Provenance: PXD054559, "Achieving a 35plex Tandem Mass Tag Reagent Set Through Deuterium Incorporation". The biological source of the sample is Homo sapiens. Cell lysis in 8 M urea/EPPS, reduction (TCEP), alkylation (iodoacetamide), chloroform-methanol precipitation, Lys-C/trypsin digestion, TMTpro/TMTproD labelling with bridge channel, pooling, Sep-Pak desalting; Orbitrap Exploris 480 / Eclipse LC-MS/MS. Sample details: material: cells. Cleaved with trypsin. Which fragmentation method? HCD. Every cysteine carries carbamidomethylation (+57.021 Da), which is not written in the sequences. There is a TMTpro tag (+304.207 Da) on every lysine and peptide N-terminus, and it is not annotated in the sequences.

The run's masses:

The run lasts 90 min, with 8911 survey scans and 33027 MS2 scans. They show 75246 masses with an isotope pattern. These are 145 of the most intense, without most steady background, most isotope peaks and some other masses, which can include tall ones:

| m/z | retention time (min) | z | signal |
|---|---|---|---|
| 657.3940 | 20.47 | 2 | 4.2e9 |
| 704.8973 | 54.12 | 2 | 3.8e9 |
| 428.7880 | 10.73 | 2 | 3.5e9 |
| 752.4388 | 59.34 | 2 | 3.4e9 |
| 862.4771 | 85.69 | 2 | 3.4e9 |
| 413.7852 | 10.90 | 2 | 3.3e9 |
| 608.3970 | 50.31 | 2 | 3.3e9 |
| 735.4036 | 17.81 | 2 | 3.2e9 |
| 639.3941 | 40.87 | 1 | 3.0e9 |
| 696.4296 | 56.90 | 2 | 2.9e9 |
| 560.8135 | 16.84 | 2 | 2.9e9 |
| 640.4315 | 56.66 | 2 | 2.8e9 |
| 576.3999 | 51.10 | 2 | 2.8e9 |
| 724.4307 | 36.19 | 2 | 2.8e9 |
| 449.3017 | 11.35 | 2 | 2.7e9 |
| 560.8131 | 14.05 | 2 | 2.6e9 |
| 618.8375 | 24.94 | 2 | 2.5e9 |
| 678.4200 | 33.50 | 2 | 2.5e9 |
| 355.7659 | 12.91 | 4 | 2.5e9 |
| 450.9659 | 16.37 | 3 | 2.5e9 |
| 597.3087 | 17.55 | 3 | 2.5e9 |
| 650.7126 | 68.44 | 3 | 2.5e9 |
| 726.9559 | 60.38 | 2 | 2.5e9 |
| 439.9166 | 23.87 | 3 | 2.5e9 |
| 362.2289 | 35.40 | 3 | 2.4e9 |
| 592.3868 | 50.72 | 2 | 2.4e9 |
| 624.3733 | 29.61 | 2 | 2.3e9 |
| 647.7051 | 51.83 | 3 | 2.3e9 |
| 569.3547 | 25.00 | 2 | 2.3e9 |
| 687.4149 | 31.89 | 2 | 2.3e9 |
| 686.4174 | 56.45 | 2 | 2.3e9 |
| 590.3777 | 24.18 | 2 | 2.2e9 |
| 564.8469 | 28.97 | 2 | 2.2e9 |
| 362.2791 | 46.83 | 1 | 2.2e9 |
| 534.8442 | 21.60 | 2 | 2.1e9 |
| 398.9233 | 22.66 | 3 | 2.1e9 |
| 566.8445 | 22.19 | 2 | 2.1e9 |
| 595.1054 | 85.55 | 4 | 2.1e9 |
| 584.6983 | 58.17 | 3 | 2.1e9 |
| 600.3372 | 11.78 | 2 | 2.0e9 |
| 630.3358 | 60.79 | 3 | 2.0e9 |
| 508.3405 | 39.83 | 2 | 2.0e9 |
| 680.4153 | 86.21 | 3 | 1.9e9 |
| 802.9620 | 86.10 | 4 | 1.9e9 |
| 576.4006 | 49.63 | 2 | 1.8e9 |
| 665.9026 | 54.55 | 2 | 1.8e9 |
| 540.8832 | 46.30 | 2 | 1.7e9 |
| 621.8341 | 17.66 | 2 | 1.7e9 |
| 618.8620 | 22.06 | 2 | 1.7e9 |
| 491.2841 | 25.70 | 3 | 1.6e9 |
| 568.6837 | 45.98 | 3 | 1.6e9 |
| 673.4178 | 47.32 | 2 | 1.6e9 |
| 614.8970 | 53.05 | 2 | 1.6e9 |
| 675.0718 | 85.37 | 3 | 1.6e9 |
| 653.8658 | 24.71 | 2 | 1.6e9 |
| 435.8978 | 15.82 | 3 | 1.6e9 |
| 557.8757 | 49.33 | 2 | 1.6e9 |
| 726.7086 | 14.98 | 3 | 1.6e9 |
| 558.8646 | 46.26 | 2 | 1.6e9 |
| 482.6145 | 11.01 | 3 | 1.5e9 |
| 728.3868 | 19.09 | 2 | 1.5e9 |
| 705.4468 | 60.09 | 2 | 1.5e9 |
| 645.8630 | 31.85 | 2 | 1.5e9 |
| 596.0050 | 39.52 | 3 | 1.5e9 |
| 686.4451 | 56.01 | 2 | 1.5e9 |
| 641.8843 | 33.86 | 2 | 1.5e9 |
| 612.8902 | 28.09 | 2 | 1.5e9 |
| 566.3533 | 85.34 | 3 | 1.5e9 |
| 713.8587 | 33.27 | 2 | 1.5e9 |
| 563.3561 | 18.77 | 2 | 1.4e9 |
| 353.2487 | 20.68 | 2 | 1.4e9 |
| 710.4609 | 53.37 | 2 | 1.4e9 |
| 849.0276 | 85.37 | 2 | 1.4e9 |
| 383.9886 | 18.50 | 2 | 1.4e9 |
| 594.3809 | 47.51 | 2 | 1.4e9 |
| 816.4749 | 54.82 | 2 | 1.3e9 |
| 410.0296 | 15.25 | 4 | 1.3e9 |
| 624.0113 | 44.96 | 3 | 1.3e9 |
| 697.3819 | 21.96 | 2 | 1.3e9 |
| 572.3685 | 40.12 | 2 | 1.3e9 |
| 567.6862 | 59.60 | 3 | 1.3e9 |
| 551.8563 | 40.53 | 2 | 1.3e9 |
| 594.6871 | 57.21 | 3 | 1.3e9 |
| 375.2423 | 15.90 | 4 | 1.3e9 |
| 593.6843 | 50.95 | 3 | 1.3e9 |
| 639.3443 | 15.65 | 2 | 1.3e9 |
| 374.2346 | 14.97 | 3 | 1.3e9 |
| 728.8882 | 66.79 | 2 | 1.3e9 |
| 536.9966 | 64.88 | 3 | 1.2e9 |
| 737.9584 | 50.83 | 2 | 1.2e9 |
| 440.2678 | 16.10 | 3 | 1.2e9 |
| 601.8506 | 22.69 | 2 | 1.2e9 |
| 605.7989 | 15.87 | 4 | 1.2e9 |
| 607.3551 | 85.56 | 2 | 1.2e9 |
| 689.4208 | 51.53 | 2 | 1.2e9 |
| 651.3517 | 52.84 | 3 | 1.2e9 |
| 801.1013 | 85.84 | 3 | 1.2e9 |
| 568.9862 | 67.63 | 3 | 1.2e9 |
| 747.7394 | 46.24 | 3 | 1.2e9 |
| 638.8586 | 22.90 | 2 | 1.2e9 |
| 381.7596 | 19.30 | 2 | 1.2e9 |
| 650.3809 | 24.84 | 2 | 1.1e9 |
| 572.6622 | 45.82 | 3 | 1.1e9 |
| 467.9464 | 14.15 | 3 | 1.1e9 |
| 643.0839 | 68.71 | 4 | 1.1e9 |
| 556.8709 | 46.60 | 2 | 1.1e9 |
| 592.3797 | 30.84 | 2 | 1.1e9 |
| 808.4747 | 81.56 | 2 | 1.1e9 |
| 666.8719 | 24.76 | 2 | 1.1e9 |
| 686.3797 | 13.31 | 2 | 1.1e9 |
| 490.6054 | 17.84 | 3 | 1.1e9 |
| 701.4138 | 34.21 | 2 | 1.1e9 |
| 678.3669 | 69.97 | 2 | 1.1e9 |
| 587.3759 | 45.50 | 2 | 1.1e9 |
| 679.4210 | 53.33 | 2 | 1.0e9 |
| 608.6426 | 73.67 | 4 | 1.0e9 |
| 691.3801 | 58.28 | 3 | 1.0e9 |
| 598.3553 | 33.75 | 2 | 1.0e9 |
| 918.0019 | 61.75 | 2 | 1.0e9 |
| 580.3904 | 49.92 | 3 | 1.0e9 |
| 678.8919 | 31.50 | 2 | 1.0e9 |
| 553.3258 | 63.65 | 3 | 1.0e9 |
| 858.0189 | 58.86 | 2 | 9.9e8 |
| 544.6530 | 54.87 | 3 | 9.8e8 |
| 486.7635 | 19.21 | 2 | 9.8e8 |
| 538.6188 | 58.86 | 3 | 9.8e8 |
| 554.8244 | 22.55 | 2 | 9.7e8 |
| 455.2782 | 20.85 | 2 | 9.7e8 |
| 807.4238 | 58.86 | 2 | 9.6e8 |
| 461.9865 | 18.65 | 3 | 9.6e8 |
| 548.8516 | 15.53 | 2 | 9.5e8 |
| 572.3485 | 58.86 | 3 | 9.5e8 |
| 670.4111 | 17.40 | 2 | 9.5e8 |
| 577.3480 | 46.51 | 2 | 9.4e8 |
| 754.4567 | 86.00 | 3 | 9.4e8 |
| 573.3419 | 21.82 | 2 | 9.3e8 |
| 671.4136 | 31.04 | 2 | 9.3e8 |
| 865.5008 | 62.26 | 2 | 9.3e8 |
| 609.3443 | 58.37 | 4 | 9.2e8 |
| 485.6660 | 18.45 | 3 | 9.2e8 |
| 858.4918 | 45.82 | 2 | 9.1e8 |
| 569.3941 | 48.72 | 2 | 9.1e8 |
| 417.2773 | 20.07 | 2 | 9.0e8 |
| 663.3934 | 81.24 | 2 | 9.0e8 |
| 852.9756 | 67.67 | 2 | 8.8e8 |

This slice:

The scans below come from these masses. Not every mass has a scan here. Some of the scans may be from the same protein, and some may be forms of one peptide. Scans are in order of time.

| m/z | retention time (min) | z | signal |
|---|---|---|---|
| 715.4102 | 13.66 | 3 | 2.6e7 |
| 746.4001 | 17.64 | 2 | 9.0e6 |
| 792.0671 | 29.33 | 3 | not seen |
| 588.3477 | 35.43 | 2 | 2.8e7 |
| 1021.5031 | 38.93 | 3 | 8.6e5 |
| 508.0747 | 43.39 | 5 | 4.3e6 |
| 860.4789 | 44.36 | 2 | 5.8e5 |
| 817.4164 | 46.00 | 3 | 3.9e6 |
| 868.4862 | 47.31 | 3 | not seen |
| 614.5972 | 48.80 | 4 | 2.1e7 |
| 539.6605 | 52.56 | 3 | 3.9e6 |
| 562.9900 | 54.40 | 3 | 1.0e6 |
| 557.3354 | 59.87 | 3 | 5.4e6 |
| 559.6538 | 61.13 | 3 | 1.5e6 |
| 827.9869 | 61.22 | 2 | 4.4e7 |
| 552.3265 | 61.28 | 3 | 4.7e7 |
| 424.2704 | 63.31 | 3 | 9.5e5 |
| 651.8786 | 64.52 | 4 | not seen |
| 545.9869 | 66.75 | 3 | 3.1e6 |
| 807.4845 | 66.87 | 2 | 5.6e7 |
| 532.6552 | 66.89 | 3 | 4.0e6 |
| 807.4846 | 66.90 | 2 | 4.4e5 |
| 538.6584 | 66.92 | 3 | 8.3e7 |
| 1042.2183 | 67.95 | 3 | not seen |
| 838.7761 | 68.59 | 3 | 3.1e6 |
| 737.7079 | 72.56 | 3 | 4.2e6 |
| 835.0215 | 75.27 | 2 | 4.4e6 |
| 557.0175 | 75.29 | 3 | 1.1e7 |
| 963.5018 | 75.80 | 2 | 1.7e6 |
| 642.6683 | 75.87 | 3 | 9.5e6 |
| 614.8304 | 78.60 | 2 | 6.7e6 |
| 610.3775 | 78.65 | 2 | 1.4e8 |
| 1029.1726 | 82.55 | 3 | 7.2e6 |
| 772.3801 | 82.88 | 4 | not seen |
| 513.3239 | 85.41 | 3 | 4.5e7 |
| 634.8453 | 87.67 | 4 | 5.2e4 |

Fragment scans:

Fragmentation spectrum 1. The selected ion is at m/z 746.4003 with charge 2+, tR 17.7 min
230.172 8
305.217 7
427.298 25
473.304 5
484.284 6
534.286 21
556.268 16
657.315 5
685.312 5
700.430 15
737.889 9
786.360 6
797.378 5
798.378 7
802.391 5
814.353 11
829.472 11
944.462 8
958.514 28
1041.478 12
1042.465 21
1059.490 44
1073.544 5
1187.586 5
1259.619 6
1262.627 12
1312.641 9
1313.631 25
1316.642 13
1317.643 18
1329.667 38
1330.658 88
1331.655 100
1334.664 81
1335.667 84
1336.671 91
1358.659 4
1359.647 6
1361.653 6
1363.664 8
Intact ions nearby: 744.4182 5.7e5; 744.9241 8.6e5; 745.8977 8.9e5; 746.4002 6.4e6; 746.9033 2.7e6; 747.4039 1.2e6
Assignment: NDEELNK with a sodium ion in place of a proton (+21.982 Da); the site is not settled - 40%; or other - 60%
Identified fragments:
cleaved tag: 305.217
b2: 534.286
parent-17(2+): 737.889
a4: 786.360
b4: 814.353
y4: 829.472
y5: 958.514
b6: 1041.478
y6: 1073.544

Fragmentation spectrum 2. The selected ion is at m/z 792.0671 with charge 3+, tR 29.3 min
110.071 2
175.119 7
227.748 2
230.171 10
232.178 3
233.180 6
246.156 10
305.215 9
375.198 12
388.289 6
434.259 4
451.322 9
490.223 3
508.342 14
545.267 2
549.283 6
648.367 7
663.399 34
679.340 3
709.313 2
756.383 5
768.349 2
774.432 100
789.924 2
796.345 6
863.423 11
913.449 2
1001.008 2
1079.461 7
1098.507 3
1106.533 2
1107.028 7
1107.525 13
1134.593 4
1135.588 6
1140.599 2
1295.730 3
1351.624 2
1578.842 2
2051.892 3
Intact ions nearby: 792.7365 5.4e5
Assignment: EDCSPADKPYIDEAR - 99%
Identified fragments:
y1: 175.119
y2: 246.156
cleaved tag: 305.215
y3: 375.198
b1: 434.259
y4: 490.223
b2: 549.283
y8(2+): 648.367
b3: 709.313
b8(2+): 756.383
a4: 768.349
y11(2+): 789.924
b4: 796.345
y7: 863.423
y13(2+): 913.449
b7: 1079.461
y8: 1295.730
y11: 1578.842

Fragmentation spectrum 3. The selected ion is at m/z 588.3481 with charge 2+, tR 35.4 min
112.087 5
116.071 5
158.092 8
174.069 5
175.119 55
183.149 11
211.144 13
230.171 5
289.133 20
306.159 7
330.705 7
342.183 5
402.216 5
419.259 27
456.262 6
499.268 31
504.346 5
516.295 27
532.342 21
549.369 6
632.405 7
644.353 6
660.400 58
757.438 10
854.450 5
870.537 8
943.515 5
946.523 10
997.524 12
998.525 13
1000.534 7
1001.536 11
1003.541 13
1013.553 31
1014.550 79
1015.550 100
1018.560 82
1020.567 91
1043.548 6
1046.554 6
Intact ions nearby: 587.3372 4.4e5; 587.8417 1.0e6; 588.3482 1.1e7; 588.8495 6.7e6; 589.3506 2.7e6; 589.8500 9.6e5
Assignment: NLQPLMR - 99%
Identified fragments:
immonium R-17: 112.087
y1-17: 158.092
y1: 175.119
y2-17: 289.133
y2: 306.159
PLM internal: 342.183
y3-17: 402.216
b1: 419.259
y4-17: 499.268
a2: 504.346
y4: 516.295
b2: 532.342
a3: 632.405
y5: 644.353
b3: 660.400
b5: 870.537

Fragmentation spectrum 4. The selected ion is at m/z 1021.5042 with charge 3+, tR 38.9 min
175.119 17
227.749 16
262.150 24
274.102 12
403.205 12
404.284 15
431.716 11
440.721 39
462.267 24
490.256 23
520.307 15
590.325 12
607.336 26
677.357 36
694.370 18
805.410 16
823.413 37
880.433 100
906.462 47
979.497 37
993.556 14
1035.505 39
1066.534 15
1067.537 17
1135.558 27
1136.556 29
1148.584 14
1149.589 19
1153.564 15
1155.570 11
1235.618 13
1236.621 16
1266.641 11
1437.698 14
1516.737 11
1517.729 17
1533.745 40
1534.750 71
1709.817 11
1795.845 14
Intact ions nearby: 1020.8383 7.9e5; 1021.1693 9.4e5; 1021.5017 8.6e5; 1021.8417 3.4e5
Assignment: SQSSEGVSSLSSSPSNSLETQSQSLSR at M+2 - 98%
Identified fragments:
y1: 175.119
y2: 262.150
SEG internal: 274.102
y4: 462.267
b2: 520.307
y5: 590.325
b3: 607.336
y6: 677.357
b4: 694.370
y7: 805.410
b5: 823.413
b6: 880.433
y8: 906.462
b7: 979.497
y9: 1035.505
b8: 1066.534
b8 M+1: 1067.537
b9-18: 1135.558
b9-18 M+1: 1136.556
y10: 1148.584
y10 M+1: 1149.589
b9: 1153.564
y11: 1235.618
y11 M+1: 1236.621
b10: 1266.641
y14-17: 1516.737
y14-17 M+1: 1517.729
y14: 1533.745
y14 M+1: 1534.750

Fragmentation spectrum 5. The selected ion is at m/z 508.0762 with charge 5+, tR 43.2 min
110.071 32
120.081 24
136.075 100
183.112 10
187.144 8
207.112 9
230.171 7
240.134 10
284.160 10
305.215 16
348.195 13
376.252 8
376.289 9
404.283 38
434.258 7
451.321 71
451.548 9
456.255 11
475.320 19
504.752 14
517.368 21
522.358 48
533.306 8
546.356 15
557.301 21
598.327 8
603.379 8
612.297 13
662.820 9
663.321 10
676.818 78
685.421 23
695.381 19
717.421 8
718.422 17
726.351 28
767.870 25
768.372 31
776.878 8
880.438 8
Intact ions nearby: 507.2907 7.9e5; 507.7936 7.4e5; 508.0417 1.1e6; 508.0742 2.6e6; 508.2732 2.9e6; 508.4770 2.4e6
Assignment: HDWHQTGGEVTISVYAK - 99%
Identified fragments:
immonium H: 110.071
immonium Y: 136.075
cleaved tag: 305.215
y1: 451.321
b9(3+): 451.548
b5(2+): 504.752
y2: 522.358
b2: 557.301
b8(2+): 612.297
b9(2+): 676.818
y3: 685.421
b10(2+): 726.351
b11-18(2+): 767.870
b11-18(2+) M+1: 768.372
b11(2+): 776.878
b4: 880.438

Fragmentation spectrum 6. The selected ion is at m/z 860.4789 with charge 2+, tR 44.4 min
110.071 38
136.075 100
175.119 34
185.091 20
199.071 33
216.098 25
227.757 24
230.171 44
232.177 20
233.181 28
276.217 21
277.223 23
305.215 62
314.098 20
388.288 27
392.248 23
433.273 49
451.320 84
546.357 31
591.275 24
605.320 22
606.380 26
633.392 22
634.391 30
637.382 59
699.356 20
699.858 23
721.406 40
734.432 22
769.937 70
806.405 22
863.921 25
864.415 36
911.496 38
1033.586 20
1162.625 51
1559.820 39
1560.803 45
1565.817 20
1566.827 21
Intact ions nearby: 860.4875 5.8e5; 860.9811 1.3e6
Assignment: SLTQTFGDDK - 90%
Identified fragments:
cleaved tag: 305.215
b1: 392.248
y1: 451.320
b3: 606.380
b4: 734.432

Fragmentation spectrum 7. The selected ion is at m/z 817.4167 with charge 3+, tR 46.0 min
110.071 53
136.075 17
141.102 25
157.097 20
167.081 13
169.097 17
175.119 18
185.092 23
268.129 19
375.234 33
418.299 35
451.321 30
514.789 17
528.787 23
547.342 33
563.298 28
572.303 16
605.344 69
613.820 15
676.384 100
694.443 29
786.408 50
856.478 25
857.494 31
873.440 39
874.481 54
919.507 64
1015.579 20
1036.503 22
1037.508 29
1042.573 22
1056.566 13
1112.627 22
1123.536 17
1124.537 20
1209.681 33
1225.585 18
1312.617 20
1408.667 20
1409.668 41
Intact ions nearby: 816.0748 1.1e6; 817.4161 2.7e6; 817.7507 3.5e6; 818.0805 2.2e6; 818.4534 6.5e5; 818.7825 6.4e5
Assignment: LEEPTPAPSTSYSPQADSLR - 99%
Identified fragments:
immonium Y: 136.075
PA-28 internal: 141.102
PS-28 internal: 157.097
PS-18 internal: 167.081
PA internal: 169.097
y1: 175.119
PS internal: 185.092
y3: 375.234
b1: 418.299
b2: 547.342
b3: 676.384
y7: 786.408
b5-18: 856.478
y8: 873.440
b5: 874.481
y9: 1036.503
b7: 1042.573
y10: 1123.536
y10 M+1: 1124.537
y13: 1408.667

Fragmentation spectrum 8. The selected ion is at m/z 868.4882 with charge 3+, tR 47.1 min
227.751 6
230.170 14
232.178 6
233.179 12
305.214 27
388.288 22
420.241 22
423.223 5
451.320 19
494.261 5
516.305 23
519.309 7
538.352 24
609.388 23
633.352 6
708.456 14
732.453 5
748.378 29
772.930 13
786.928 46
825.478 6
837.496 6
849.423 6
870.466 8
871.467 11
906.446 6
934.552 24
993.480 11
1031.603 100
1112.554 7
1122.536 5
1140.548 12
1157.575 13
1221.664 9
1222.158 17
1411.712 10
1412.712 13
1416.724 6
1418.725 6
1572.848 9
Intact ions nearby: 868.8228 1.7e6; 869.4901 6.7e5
Assignment: DVNDTGSFKPPEVASK - 99%
Identified fragments:
cleaved tag: 305.214
b1: 420.241
PPEV internal: 423.223
y1: 451.320
PPEVA internal: 494.261
y7(2+): 516.305
b2: 519.309
y2: 538.352
y3: 609.388
b3: 633.352
y4: 708.456
y8(2+): 732.453
b4: 748.378
b9(2+): 786.928
y5: 837.496
b5: 849.423
b6: 906.446
y6: 934.552
b7: 993.480
y7: 1031.603
a8: 1112.554
b8-18: 1122.536
b8: 1140.548
b9: 1572.848

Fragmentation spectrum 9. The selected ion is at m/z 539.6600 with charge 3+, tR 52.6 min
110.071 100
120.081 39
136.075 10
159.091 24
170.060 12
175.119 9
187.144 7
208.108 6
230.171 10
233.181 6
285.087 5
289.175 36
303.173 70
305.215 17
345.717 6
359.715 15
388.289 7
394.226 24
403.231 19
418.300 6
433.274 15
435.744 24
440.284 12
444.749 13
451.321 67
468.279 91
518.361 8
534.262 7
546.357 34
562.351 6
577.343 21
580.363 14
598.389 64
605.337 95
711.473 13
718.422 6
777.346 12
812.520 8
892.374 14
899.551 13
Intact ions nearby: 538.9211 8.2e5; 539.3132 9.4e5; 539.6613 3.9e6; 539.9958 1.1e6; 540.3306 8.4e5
Assignment: YHISTIFK - 99%
Identified fragments:
immonium H: 110.071
immonium F: 120.081
immonium Y: 136.075
b2(2+): 303.173
cleaved tag: 305.215
b3(2+): 359.715
b4-18(2+): 394.226
b4(2+): 403.231
a1: 440.284
b5-18(2+): 444.749
y1: 451.321
b1: 468.279
a2: 577.343
y2: 598.389
b2: 605.337
y3: 711.473
b3: 718.422
y4: 812.520
y5: 899.551

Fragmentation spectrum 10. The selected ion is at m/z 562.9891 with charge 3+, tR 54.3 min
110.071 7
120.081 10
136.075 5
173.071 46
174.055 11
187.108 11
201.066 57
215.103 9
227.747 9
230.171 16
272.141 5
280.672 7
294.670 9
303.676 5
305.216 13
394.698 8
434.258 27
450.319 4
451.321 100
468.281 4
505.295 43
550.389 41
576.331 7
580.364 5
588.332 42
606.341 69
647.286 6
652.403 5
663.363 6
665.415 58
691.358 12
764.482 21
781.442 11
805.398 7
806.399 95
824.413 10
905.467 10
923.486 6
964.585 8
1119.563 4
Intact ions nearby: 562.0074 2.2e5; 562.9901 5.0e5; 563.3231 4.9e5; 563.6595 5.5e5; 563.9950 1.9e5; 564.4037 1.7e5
Assignment: EATW[+31.9898]VVDVK - 90%
Identified fragments:
VD-28 internal: 187.108
VD internal: 215.103
cleaved tag: 305.216
b1: 434.258
y1: 451.321
b2: 505.295
y2: 550.389
b3-18: 588.332
b3: 606.341
y3: 665.415
y4: 764.482
b4-18: 806.399
b4: 824.413
b5-18: 905.467
b5: 923.486
b7-18: 1119.563

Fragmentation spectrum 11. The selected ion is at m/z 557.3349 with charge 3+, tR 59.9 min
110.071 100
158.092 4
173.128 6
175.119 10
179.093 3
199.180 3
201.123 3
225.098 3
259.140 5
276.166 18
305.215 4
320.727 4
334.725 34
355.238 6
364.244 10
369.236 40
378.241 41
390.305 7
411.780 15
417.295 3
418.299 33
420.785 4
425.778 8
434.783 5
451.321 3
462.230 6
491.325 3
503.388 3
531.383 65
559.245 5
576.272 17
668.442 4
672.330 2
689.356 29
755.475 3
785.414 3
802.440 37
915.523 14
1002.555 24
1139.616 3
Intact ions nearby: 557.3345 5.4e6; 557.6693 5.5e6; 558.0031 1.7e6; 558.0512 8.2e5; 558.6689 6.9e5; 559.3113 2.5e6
Assignment: ILHSILLNGETR - 99%
Identified fragments:
immonium H: 110.071
y1-17: 158.092
SI-28 internal: 173.128
y1: 175.119
SI internal: 201.123
HS internal: 225.098
y2-17: 259.140
y2: 276.166
cleaved tag: 305.215
b3(2+): 334.725
b4-18(2+): 369.236
b4(2+): 378.241
a1: 390.305
b1: 418.299
b5-18(2+): 425.778
b5(2+): 434.783
y4: 462.230
b6(2+): 491.325
a2: 503.388
b2: 531.383
y5-17: 559.245
y5: 576.272
b3: 668.442
y6-17: 672.330
y6: 689.356
b4: 755.475
y7-17: 785.414
y7: 802.440
y8: 915.523
y9: 1002.555
y10: 1139.616

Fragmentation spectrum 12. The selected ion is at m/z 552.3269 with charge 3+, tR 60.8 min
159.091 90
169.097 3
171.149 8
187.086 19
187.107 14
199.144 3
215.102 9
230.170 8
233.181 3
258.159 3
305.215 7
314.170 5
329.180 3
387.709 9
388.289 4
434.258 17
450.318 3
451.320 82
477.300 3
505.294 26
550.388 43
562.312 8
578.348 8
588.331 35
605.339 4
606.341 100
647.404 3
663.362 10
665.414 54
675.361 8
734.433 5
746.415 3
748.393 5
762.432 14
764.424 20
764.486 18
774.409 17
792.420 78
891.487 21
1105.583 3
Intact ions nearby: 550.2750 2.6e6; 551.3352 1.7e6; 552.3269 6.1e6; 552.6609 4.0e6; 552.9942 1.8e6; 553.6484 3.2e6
Against scan 10, the neutral mass is about 31.99 Da lighter. The peaks in common include that scan's b1, b2, b3, y1, y2, y3 and y4. Shifted by that mass: that scan's b4 to 792.420, b5 to 891.487.
Assignment: EATWVVDVK - 99%
Identified fragments:
immonium W: 159.091
VV-28 internal: 171.149
VD-28 internal: 187.107
VV internal: 199.144
VD internal: 215.102
cleaved tag: 305.215
VVD internal: 314.170
b1: 434.258
y1: 451.320
a2: 477.300
b2: 505.294
y2: 550.388
a3: 578.348
b3-18: 588.331
b3: 606.341
y3-18: 647.404
y3: 665.414
a4: 764.424
y4: 764.486
b4-18: 774.409
b4: 792.420
b5: 891.487
b7: 1105.583

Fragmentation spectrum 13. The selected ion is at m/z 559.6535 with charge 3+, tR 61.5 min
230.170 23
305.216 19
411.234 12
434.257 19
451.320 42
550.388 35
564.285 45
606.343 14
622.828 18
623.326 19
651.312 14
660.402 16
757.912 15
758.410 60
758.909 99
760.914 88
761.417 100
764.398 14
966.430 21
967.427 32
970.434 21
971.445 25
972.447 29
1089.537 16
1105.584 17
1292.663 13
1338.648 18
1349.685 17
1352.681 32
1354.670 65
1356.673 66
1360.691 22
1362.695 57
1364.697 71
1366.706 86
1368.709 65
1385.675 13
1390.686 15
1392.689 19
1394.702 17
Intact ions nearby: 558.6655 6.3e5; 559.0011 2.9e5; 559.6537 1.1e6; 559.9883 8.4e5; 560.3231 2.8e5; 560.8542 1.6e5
Assignment: EATWVVDVK with a sodium ion in place of a proton (+21.982 Da) (unlocalised) - 40%; or other - 60%
Identified fragments:
cleaved tag: 305.216
b1: 434.257
y1: 451.320
y2: 550.388
b3: 606.343

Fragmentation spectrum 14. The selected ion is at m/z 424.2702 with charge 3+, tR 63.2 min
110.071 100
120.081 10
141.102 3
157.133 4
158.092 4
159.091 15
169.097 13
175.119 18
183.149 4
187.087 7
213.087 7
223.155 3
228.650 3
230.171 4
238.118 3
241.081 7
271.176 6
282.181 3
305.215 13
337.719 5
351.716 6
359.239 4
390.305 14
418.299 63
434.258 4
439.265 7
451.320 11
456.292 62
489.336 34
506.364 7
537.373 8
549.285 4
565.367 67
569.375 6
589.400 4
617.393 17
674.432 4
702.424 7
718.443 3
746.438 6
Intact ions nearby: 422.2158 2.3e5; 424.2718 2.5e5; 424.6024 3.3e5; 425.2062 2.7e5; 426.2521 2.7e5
Assignment: LFHIPAIR - 99%
Identified fragments:
immonium H: 110.071
immonium F: 120.081
PA-28 internal: 141.102
y1-17: 158.092
PA internal: 169.097
y1: 175.119
y4(2+): 228.650
y2-17: 271.176
IPA internal: 282.181
cleaved tag: 305.215
b3(2+): 351.716
y3: 359.239
a1: 390.305
b1: 418.299
y4-17: 439.265
y4: 456.292
a2: 537.373
b2: 565.367
y5: 569.375
a3: 674.432
b3: 702.424

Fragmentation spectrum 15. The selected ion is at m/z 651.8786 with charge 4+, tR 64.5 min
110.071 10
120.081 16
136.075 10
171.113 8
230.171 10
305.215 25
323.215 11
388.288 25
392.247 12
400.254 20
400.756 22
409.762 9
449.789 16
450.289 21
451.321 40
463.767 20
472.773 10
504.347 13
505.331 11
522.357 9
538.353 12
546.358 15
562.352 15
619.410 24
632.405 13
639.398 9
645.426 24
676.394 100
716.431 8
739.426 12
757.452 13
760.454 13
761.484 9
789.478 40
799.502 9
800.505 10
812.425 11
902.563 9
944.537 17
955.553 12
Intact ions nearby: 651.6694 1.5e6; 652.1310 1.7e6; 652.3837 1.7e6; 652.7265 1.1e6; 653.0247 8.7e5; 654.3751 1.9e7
Assignment: no reliable match

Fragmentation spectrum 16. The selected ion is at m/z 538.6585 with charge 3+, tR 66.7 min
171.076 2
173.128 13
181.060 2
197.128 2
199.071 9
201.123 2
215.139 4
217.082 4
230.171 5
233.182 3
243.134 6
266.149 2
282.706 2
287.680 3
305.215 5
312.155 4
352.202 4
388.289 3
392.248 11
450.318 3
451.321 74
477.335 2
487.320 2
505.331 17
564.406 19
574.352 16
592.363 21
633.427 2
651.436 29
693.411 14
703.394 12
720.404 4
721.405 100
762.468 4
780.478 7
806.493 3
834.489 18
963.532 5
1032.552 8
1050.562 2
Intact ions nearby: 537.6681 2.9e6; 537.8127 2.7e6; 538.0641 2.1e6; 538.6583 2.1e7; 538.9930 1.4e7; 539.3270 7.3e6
Assignment: SLSELESLK - 99%
Identified fragments:
LS-28 internal: 173.128
SE-18 internal: 199.071
LS internal: 201.123
EL-28 internal: 215.139
SE internal: 217.082
EL internal: 243.134
y2(2+): 282.706
cleaved tag: 305.215
b1: 392.248
y1: 451.321
a2: 477.335
b2-18: 487.320
b2: 505.331
y2: 564.406
b3-18: 574.352
b3: 592.363
y3-18: 633.427
y3: 651.436
a4: 693.411
b4-18: 703.394
b4: 721.405
y4-18: 762.468
y4: 780.478
a5: 806.493
b5: 834.489
b6: 963.532
b7-18: 1032.552
b7: 1050.562

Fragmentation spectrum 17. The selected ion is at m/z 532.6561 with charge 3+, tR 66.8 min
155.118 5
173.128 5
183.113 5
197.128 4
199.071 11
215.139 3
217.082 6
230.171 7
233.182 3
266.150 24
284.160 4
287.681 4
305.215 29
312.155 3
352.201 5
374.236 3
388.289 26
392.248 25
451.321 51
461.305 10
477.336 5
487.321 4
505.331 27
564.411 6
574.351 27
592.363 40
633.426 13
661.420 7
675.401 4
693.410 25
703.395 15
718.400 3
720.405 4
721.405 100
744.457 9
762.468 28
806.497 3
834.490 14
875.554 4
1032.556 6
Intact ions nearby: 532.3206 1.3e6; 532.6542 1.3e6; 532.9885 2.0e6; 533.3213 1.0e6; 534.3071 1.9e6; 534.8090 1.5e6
Compared with scan 16, the neutral mass is about 18.01 Da lighter. The peaks in common include scan 16's b1, b2, b3, b4, b5 and y1. Shifted by that mass: that scan's b7 to 1032.556, y3 to 633.426, y4 to 762.468.
Assignment: SLSELES[-18.0106]LK - 85%; or other - 15%
Identified fragments:
S[-18.0106]L-28 internal: 155.118
S[-18.0106]L internal: 183.113
ES[-18.0106] internal: 199.071
SE internal: 217.082
cleaved tag: 305.215
LES[-18.0106] internal: 312.155
b1: 392.248
y1: 451.321
a2: 477.336
b2-18: 487.321
b2: 505.331
b3-18: 574.351
b3: 592.363
y3: 633.426
a4: 693.410
b4-18: 703.395
b4: 721.405
y4-18: 744.457
y4: 762.468
a5: 806.497
b5: 834.490
y5: 875.554
b7: 1032.556

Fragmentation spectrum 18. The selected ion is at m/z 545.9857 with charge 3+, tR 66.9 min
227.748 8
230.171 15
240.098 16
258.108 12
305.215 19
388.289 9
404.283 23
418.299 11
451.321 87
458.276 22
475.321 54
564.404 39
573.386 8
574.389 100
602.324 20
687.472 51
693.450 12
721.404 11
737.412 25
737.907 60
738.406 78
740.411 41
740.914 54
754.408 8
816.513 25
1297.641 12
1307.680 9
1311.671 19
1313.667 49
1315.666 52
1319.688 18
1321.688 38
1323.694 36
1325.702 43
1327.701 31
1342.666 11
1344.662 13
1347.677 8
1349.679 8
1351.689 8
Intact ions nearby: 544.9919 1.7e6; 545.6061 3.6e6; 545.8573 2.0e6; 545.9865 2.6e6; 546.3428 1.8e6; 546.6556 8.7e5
Assignment: SLSELESLK with a sodium ion in place of a proton (+21.982 Da); the site is not settled - 25%; or LQHEMELK - 15%; or other - 60%
More than one peptide fits the precursor and some of the fragments.
Identified fragments under the best match:
cleaved tag: 305.215
y1: 451.321
y5(2+): 458.276
y2: 564.404
b4: 721.404

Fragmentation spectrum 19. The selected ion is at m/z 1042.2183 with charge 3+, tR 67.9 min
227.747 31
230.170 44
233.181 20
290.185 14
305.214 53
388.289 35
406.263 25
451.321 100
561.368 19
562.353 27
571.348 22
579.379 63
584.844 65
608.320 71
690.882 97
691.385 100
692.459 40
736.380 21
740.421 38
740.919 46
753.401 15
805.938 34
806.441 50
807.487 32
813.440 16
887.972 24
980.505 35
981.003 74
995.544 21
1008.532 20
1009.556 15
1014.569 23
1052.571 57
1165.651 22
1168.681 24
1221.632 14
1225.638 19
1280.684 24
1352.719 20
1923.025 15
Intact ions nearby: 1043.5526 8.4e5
Assignment: TSDQKPDVMYADIGGMDIQK - 99%
Identified fragments:
cleaved tag: 305.214
b1: 406.263
y1: 451.321
y2-18: 561.368
y2-17: 562.353
y2: 579.379
b5(2+): 584.844
b3: 608.320
b7(2+): 690.882
b7(2+) M+1: 691.385
y3: 692.459
b4: 736.380
b8(2+): 740.421
b8(2+) M+1: 740.919
b9(2+): 805.938
b9(2+) M+1: 806.441
y4: 807.487
b12(2+): 980.505
b12(2+) M+1: 981.003
y6: 995.544
y7: 1052.571
y8: 1165.651
b5: 1168.681
y9: 1280.684

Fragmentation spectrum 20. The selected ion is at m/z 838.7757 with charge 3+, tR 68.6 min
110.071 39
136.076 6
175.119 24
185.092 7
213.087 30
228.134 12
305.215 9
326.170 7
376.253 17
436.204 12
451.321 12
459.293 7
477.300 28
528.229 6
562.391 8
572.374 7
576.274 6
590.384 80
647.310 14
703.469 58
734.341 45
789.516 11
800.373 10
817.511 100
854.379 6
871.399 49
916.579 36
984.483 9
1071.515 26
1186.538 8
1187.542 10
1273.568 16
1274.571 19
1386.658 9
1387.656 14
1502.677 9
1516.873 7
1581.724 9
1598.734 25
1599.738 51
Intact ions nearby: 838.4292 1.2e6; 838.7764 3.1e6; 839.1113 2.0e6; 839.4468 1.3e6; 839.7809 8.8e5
Assignment: ATLLNVPDLSDSIHSANASER - 99%
Identified fragments:
immonium H: 110.071
y1: 175.119
PD-28 internal: 185.092
PD internal: 213.087
LN internal: 228.134
cleaved tag: 305.215
PDL internal: 326.170
b1: 376.253
y8(2+): 436.204
b2-18: 459.293
b2: 477.300
PDLSD internal: 528.229
a3: 562.391
b3-18: 572.374
y5: 576.274
b3: 590.384
y6: 647.310
b4: 703.469
y7: 734.341
a5: 789.516
b5: 817.511
y8-17: 854.379
y8: 871.399
b6: 916.579
y9: 984.483
y10: 1071.515
y11: 1186.538
y11 M+1: 1187.542
y12: 1273.568
y12 M+1: 1274.571
y13: 1386.658
y13 M+1: 1387.656
y15-17: 1581.724
y15: 1598.734

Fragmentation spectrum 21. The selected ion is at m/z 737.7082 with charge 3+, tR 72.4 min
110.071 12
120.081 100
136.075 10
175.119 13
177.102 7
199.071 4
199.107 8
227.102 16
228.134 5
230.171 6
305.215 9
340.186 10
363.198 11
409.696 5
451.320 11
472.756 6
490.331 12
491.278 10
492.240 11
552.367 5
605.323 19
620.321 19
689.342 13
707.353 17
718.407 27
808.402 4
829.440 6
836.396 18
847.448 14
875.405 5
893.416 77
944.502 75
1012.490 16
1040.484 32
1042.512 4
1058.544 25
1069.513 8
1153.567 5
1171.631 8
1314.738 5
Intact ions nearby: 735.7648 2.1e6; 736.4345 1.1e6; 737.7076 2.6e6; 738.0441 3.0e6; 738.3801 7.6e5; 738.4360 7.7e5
Assignment: GEESEGFLNPELLETSR - 99%
Identified fragments:
immonium F: 120.081
y1: 175.119
PE-28 internal: 199.107
PE internal: 227.102
LN internal: 228.134
cleaved tag: 305.215
PEL internal: 340.186
y3: 363.198
y8(2+): 472.756
b2: 491.278
y4: 492.240
y5: 605.323
b3: 620.321
b4-18: 689.342
b4: 707.353
y6: 718.407
a5: 808.402
y7-18: 829.440
b5: 836.396
y7: 847.448
b6-18: 875.405
b6: 893.416
y8: 944.502
a7: 1012.490
b7: 1040.484
y9: 1058.544
b8: 1153.567
y10: 1171.631

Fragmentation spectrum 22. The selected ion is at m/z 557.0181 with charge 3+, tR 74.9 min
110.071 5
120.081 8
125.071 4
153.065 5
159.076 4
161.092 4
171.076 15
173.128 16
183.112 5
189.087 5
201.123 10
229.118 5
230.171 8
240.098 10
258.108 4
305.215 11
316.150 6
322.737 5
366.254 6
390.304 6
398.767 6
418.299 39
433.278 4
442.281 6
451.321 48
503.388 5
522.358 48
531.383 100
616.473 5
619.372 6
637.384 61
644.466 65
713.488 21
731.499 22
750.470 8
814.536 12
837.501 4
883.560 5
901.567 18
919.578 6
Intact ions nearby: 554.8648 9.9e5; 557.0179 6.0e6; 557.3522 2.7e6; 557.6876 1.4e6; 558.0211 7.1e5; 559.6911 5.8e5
Assignment: LLLSTSLDAK - 99%
Identified fragments:
ST-28 internal: 161.092
ST-18 internal: 171.076
LS-28 internal: 173.128
LS-18 internal: 183.112
ST internal: 189.087
LS internal: 201.123
LD internal: 229.118
cleaved tag: 305.215
SLD internal: 316.150
a1: 390.304
b1: 418.299
y1: 451.321
a2: 503.388
y2: 522.358
b2: 531.383
a3: 616.473
y3-18: 619.372
y3: 637.384
b3: 644.466
b4-18: 713.488
b4: 731.499
y4: 750.470
b5-18: 814.536
y5: 837.501
b6-18: 901.567
b6: 919.578

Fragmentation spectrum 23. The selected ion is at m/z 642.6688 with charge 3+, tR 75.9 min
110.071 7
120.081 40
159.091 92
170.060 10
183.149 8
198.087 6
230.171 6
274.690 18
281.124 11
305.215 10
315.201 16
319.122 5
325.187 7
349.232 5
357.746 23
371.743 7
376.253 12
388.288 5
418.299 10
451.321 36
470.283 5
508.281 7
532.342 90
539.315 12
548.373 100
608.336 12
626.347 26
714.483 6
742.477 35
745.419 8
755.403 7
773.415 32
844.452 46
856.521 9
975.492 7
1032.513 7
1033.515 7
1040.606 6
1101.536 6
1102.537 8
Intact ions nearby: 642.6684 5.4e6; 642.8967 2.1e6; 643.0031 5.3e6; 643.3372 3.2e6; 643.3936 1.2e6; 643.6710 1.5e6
Assignment: AYSFAMGCWPK - 99%
Identified fragments:
immonium F: 120.081
immonium W: 159.091
y2(2+): 274.690
cleaved tag: 305.215
b1: 376.253
y1: 451.321
b2: 539.315
y2: 548.373
b3-18: 608.336
b3: 626.347
a4: 745.419
b4-18: 755.403
b4: 773.415
b5: 844.452
b6: 975.492
b7: 1032.513
b7 M+1: 1033.515

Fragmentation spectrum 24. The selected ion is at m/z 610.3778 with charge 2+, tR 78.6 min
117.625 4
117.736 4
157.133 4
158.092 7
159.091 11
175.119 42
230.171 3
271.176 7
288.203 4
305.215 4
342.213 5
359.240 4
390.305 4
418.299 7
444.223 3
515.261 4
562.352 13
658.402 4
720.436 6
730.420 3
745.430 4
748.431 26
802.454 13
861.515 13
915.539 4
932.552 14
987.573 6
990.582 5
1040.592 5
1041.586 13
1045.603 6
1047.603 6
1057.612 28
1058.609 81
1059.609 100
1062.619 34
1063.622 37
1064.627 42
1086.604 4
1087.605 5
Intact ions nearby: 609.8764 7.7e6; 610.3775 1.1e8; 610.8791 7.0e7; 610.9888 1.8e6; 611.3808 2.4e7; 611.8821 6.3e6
Assignment: LGSWLAIR - 99%
Identified fragments:
y1-17: 158.092
immonium W: 159.091
y1: 175.119
y2-17: 271.176
y2: 288.203
cleaved tag: 305.215
y3-17: 342.213
y3: 359.240
a1: 390.305
b1: 418.299
GSWL internal: 444.223
b3: 562.352
y5: 658.402
a4: 720.436
b4-18: 730.420
y6: 745.430
b4: 748.431
y7: 802.454
b5: 861.515
b6: 932.552

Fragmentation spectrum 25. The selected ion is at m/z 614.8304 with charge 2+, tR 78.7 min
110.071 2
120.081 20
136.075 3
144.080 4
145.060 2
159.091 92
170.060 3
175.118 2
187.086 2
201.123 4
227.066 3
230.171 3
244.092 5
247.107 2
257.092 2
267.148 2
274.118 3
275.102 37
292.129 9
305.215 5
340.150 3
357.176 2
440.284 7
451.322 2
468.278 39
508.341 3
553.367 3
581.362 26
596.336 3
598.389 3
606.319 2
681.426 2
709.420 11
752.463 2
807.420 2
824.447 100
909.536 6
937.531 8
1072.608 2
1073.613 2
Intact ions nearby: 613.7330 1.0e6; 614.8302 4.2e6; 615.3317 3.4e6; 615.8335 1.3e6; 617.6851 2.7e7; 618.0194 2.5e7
Assignment: YLQDIWS - 45%; or other - 55%
Identified fragments:
immonium Y: 136.075
immonium W: 159.091
QD internal: 244.092
y2-18: 274.118
y2: 292.129
cleaved tag: 305.215
LQD internal: 357.176
a1: 440.284
b1: 468.278
a2: 553.367
b2: 581.362
parent-17(2+): 606.319
a3: 681.426
b3: 709.420
b4-17: 807.420
b4: 824.447
a5: 909.536
b5: 937.531

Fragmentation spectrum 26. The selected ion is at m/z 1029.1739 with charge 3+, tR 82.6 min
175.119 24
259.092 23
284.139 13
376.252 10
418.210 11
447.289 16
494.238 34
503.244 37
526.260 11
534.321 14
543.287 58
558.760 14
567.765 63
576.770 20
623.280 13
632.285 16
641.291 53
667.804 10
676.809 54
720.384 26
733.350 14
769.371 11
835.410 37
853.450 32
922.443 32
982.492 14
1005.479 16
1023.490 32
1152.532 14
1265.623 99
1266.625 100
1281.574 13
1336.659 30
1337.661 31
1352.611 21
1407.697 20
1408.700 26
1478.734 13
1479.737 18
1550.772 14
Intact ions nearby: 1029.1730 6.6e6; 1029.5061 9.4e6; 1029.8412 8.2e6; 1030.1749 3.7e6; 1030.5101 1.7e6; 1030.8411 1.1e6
Assignment: AASGEDSTEEALAAAAAPWEGGPVPGVDR - 99%
Identified fragments:
y1: 175.119
EE internal: 259.092
PW internal: 284.139
b1: 376.252
b2: 447.289
y5-17: 526.260
b3: 534.321
y5: 543.287
b5: 720.384
b6: 835.410
y9: 853.450
b7: 922.443
y10: 982.492
b8-18: 1005.479
b8: 1023.490
b9: 1152.532
y12: 1265.623
y12 M+1: 1266.625
b10: 1281.574
y13: 1336.659
y13 M+1: 1337.661
b11: 1352.611
y14: 1407.697
y14 M+1: 1408.700
y15: 1478.734
y15 M+1: 1479.737

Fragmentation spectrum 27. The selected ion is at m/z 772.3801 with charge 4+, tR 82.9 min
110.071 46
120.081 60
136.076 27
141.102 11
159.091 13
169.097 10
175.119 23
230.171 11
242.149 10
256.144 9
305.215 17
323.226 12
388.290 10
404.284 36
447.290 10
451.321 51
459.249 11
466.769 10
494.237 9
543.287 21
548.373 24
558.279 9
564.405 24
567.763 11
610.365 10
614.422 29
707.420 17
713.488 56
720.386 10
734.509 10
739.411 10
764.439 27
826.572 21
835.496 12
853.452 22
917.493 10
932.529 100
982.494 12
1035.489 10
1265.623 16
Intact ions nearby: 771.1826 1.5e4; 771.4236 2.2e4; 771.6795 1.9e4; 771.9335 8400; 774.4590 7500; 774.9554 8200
Assignment: AASGEDSTEEALAAAAAPWEGGPVPGVDR at M+1 - 90%
Identified fragments:
immonium W: 159.091
y1: 175.119
cleaved tag: 305.215
b2: 447.290
y5: 543.287
b5: 720.386
y7: 739.411
y9: 853.452
y10: 982.494
y12: 1265.623

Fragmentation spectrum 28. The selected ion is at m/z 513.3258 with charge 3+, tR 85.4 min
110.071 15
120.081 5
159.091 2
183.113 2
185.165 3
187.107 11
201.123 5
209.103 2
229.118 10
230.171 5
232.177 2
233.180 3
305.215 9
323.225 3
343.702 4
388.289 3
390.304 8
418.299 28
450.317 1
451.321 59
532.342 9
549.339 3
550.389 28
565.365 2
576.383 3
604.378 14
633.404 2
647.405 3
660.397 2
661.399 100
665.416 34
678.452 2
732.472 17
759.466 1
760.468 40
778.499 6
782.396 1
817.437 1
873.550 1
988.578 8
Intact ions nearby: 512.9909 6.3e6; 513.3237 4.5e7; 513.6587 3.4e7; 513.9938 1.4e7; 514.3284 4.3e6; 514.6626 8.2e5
Assignment: LWGVIDVK - 99%
Identified fragments:
immonium W: 159.091
ID-28 internal: 201.123
ID internal: 229.118
cleaved tag: 305.215
a1: 390.304
b1: 418.299
y1: 451.321
y2: 550.389
a2: 576.383
b2: 604.378
a3: 633.404
y3-18: 647.405
b3: 661.399
y3: 665.416
a4: 732.472
b4: 760.468
y4: 778.499
b5: 873.550
b6: 988.578

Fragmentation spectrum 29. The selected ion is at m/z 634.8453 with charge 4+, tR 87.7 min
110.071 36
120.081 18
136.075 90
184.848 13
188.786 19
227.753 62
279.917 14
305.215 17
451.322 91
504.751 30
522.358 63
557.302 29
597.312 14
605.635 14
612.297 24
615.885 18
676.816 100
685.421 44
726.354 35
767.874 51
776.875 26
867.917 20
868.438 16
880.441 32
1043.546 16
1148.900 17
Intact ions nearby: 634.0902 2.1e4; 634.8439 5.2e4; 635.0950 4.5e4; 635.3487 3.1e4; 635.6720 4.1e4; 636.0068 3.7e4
Same neutral mass as scan 5, at another charge, but 44 min later. The peaks in common include that scan's b5(2+), b8(2+), b9(2+), b10(2+), b11(2+), y1, y2 and y3.
Assignment: HDWHQTGGEVTISVYAK - 90%
Identified fragments:
immonium H: 110.071
immonium Y: 136.075
cleaved tag: 305.215
y1: 451.322
b5(2+): 504.751
y2: 522.358
b2: 557.302
b8(2+): 612.297
b9(2+): 676.816
y3: 685.421
b10(2+): 726.354
b11-18(2+): 767.874
b11(2+): 776.875
b4: 880.441

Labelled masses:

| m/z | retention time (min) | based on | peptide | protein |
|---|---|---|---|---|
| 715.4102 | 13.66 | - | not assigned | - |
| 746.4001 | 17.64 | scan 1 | NDEELNK, carrying a sodium ion in place of a proton (+21.982 Da) at an undetermined site (only a guess) | H2AC4 (or a close relative), if the peptide is right |
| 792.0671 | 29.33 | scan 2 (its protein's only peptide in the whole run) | EDCSPADKPYIDEAR | CMBL (rests on one peptide) |
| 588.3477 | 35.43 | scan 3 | NLQPLMR | RBBP6 |
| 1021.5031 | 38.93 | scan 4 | SQSSEGVSSLSSSPSNSLETQSQSLSR at M+2 | UBE4B |
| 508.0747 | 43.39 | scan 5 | HDWHQTGGEVTISVYAK | CHORDC1 |
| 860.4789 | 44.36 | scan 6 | SLTQTFGDDK | DIS3L2 |
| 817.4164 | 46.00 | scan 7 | LEEPTPAPSTSYSPQADSLR | TJP1 |
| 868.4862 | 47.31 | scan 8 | DVNDTGSFKPPEVASK | TJP1 |
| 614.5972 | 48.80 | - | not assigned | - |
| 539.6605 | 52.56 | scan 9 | YHISTIFK | UBE4B |
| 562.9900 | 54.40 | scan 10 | EATW[+31.9898]VVDVK | SCP2 |
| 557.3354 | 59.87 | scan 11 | ILHSILLNGETR | UBE4B |
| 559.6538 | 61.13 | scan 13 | EATWVVDVK and a sodium ion in place of a proton (+21.982 Da), position not fixed by the fragments (only a guess) | SCP2, if the peptide is right |
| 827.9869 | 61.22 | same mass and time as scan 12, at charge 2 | EATWVVDVK | SCP2 |
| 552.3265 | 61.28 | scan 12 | EATWVVDVK | SCP2 |
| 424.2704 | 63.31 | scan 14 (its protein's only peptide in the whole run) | LFHIPAIR | HECTD4 (rests on one peptide) |
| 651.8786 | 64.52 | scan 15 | not assigned | - |
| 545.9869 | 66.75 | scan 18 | SLSELESLK and a sodium ion in place of a proton (+21.982 Da), position not fixed by the fragments (only a guess) | OSBP, if the peptide is right |
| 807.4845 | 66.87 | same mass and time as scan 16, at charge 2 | SLSELESLK | OSBP |
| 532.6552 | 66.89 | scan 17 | SLSELES[-18.0106]LK | OSBP |
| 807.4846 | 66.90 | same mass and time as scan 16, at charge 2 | SLSELESLK | OSBP |
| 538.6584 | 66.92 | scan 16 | SLSELESLK | OSBP |
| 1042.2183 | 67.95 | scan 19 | TSDQKPDVMYADIGGMDIQK | PSMC4 |
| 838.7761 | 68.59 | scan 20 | ATLLNVPDLSDSIHSANASER | TJP1 |
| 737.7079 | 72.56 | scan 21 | GEESEGFLNPELLETSR | RBBP6 |
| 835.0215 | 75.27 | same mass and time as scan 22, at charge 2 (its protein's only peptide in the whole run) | LLLSTSLDAK | INTS3 (rests on one peptide) |
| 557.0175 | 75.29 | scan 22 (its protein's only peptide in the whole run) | LLLSTSLDAK | INTS3 (rests on one peptide) |
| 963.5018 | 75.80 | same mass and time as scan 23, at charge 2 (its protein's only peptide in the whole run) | AYSFAMGCWPK | ERI3 (rests on one peptide) |
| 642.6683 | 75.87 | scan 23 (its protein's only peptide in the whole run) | AYSFAMGCWPK | ERI3 (rests on one peptide) |
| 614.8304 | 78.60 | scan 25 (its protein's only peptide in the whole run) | YLQDIWS (only a guess) | MTRR, if the peptide is right (rests on one peptide) |
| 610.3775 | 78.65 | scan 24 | LGSWLAIR | TJP1 |
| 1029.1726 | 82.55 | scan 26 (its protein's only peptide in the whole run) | AASGEDSTEEALAAAAAPWEGGPVPGVDR | WASHC2A (rests on one peptide) |
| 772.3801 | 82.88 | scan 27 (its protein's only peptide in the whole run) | AASGEDSTEEALAAAAAPWEGGPVPGVDR at M+1 | WASHC2A (rests on one peptide) |
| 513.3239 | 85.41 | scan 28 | LWGVIDVK | CHORDC1 |
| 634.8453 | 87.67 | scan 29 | HDWHQTGGEVTISVYAK | CHORDC1 |

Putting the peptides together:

- Scans 3 and 21: 2 peptides of E3 ubiquitin-protein ligase RBBP6 (RBBP6, Q7Z6E9). These scans cover residues 353-359 and 942-958 of its 1792 residues.
- Scans 4, 9 and 11: 3 peptides of Ubiquitin conjugation factor E4 B (UBE4B, O95155). These scans cover residues 76-102, 643-654 and 994-1001 of its 1302 residues.
- Scans 5, 28 and 29: 2 peptides of Cysteine and histidine-rich domain-containing protein 1 (CHORDC1, Q9UHD1). These scans cover residues 232-248 and 282-289 of its 332 residues.
- Scans 7, 8, 20 and 24: 4 peptides of Tight junction protein 1 (TJP1, Q07157). These scans cover residues 266-286, 554-561, 956-975 and 1284-1299 of its 1748 residues.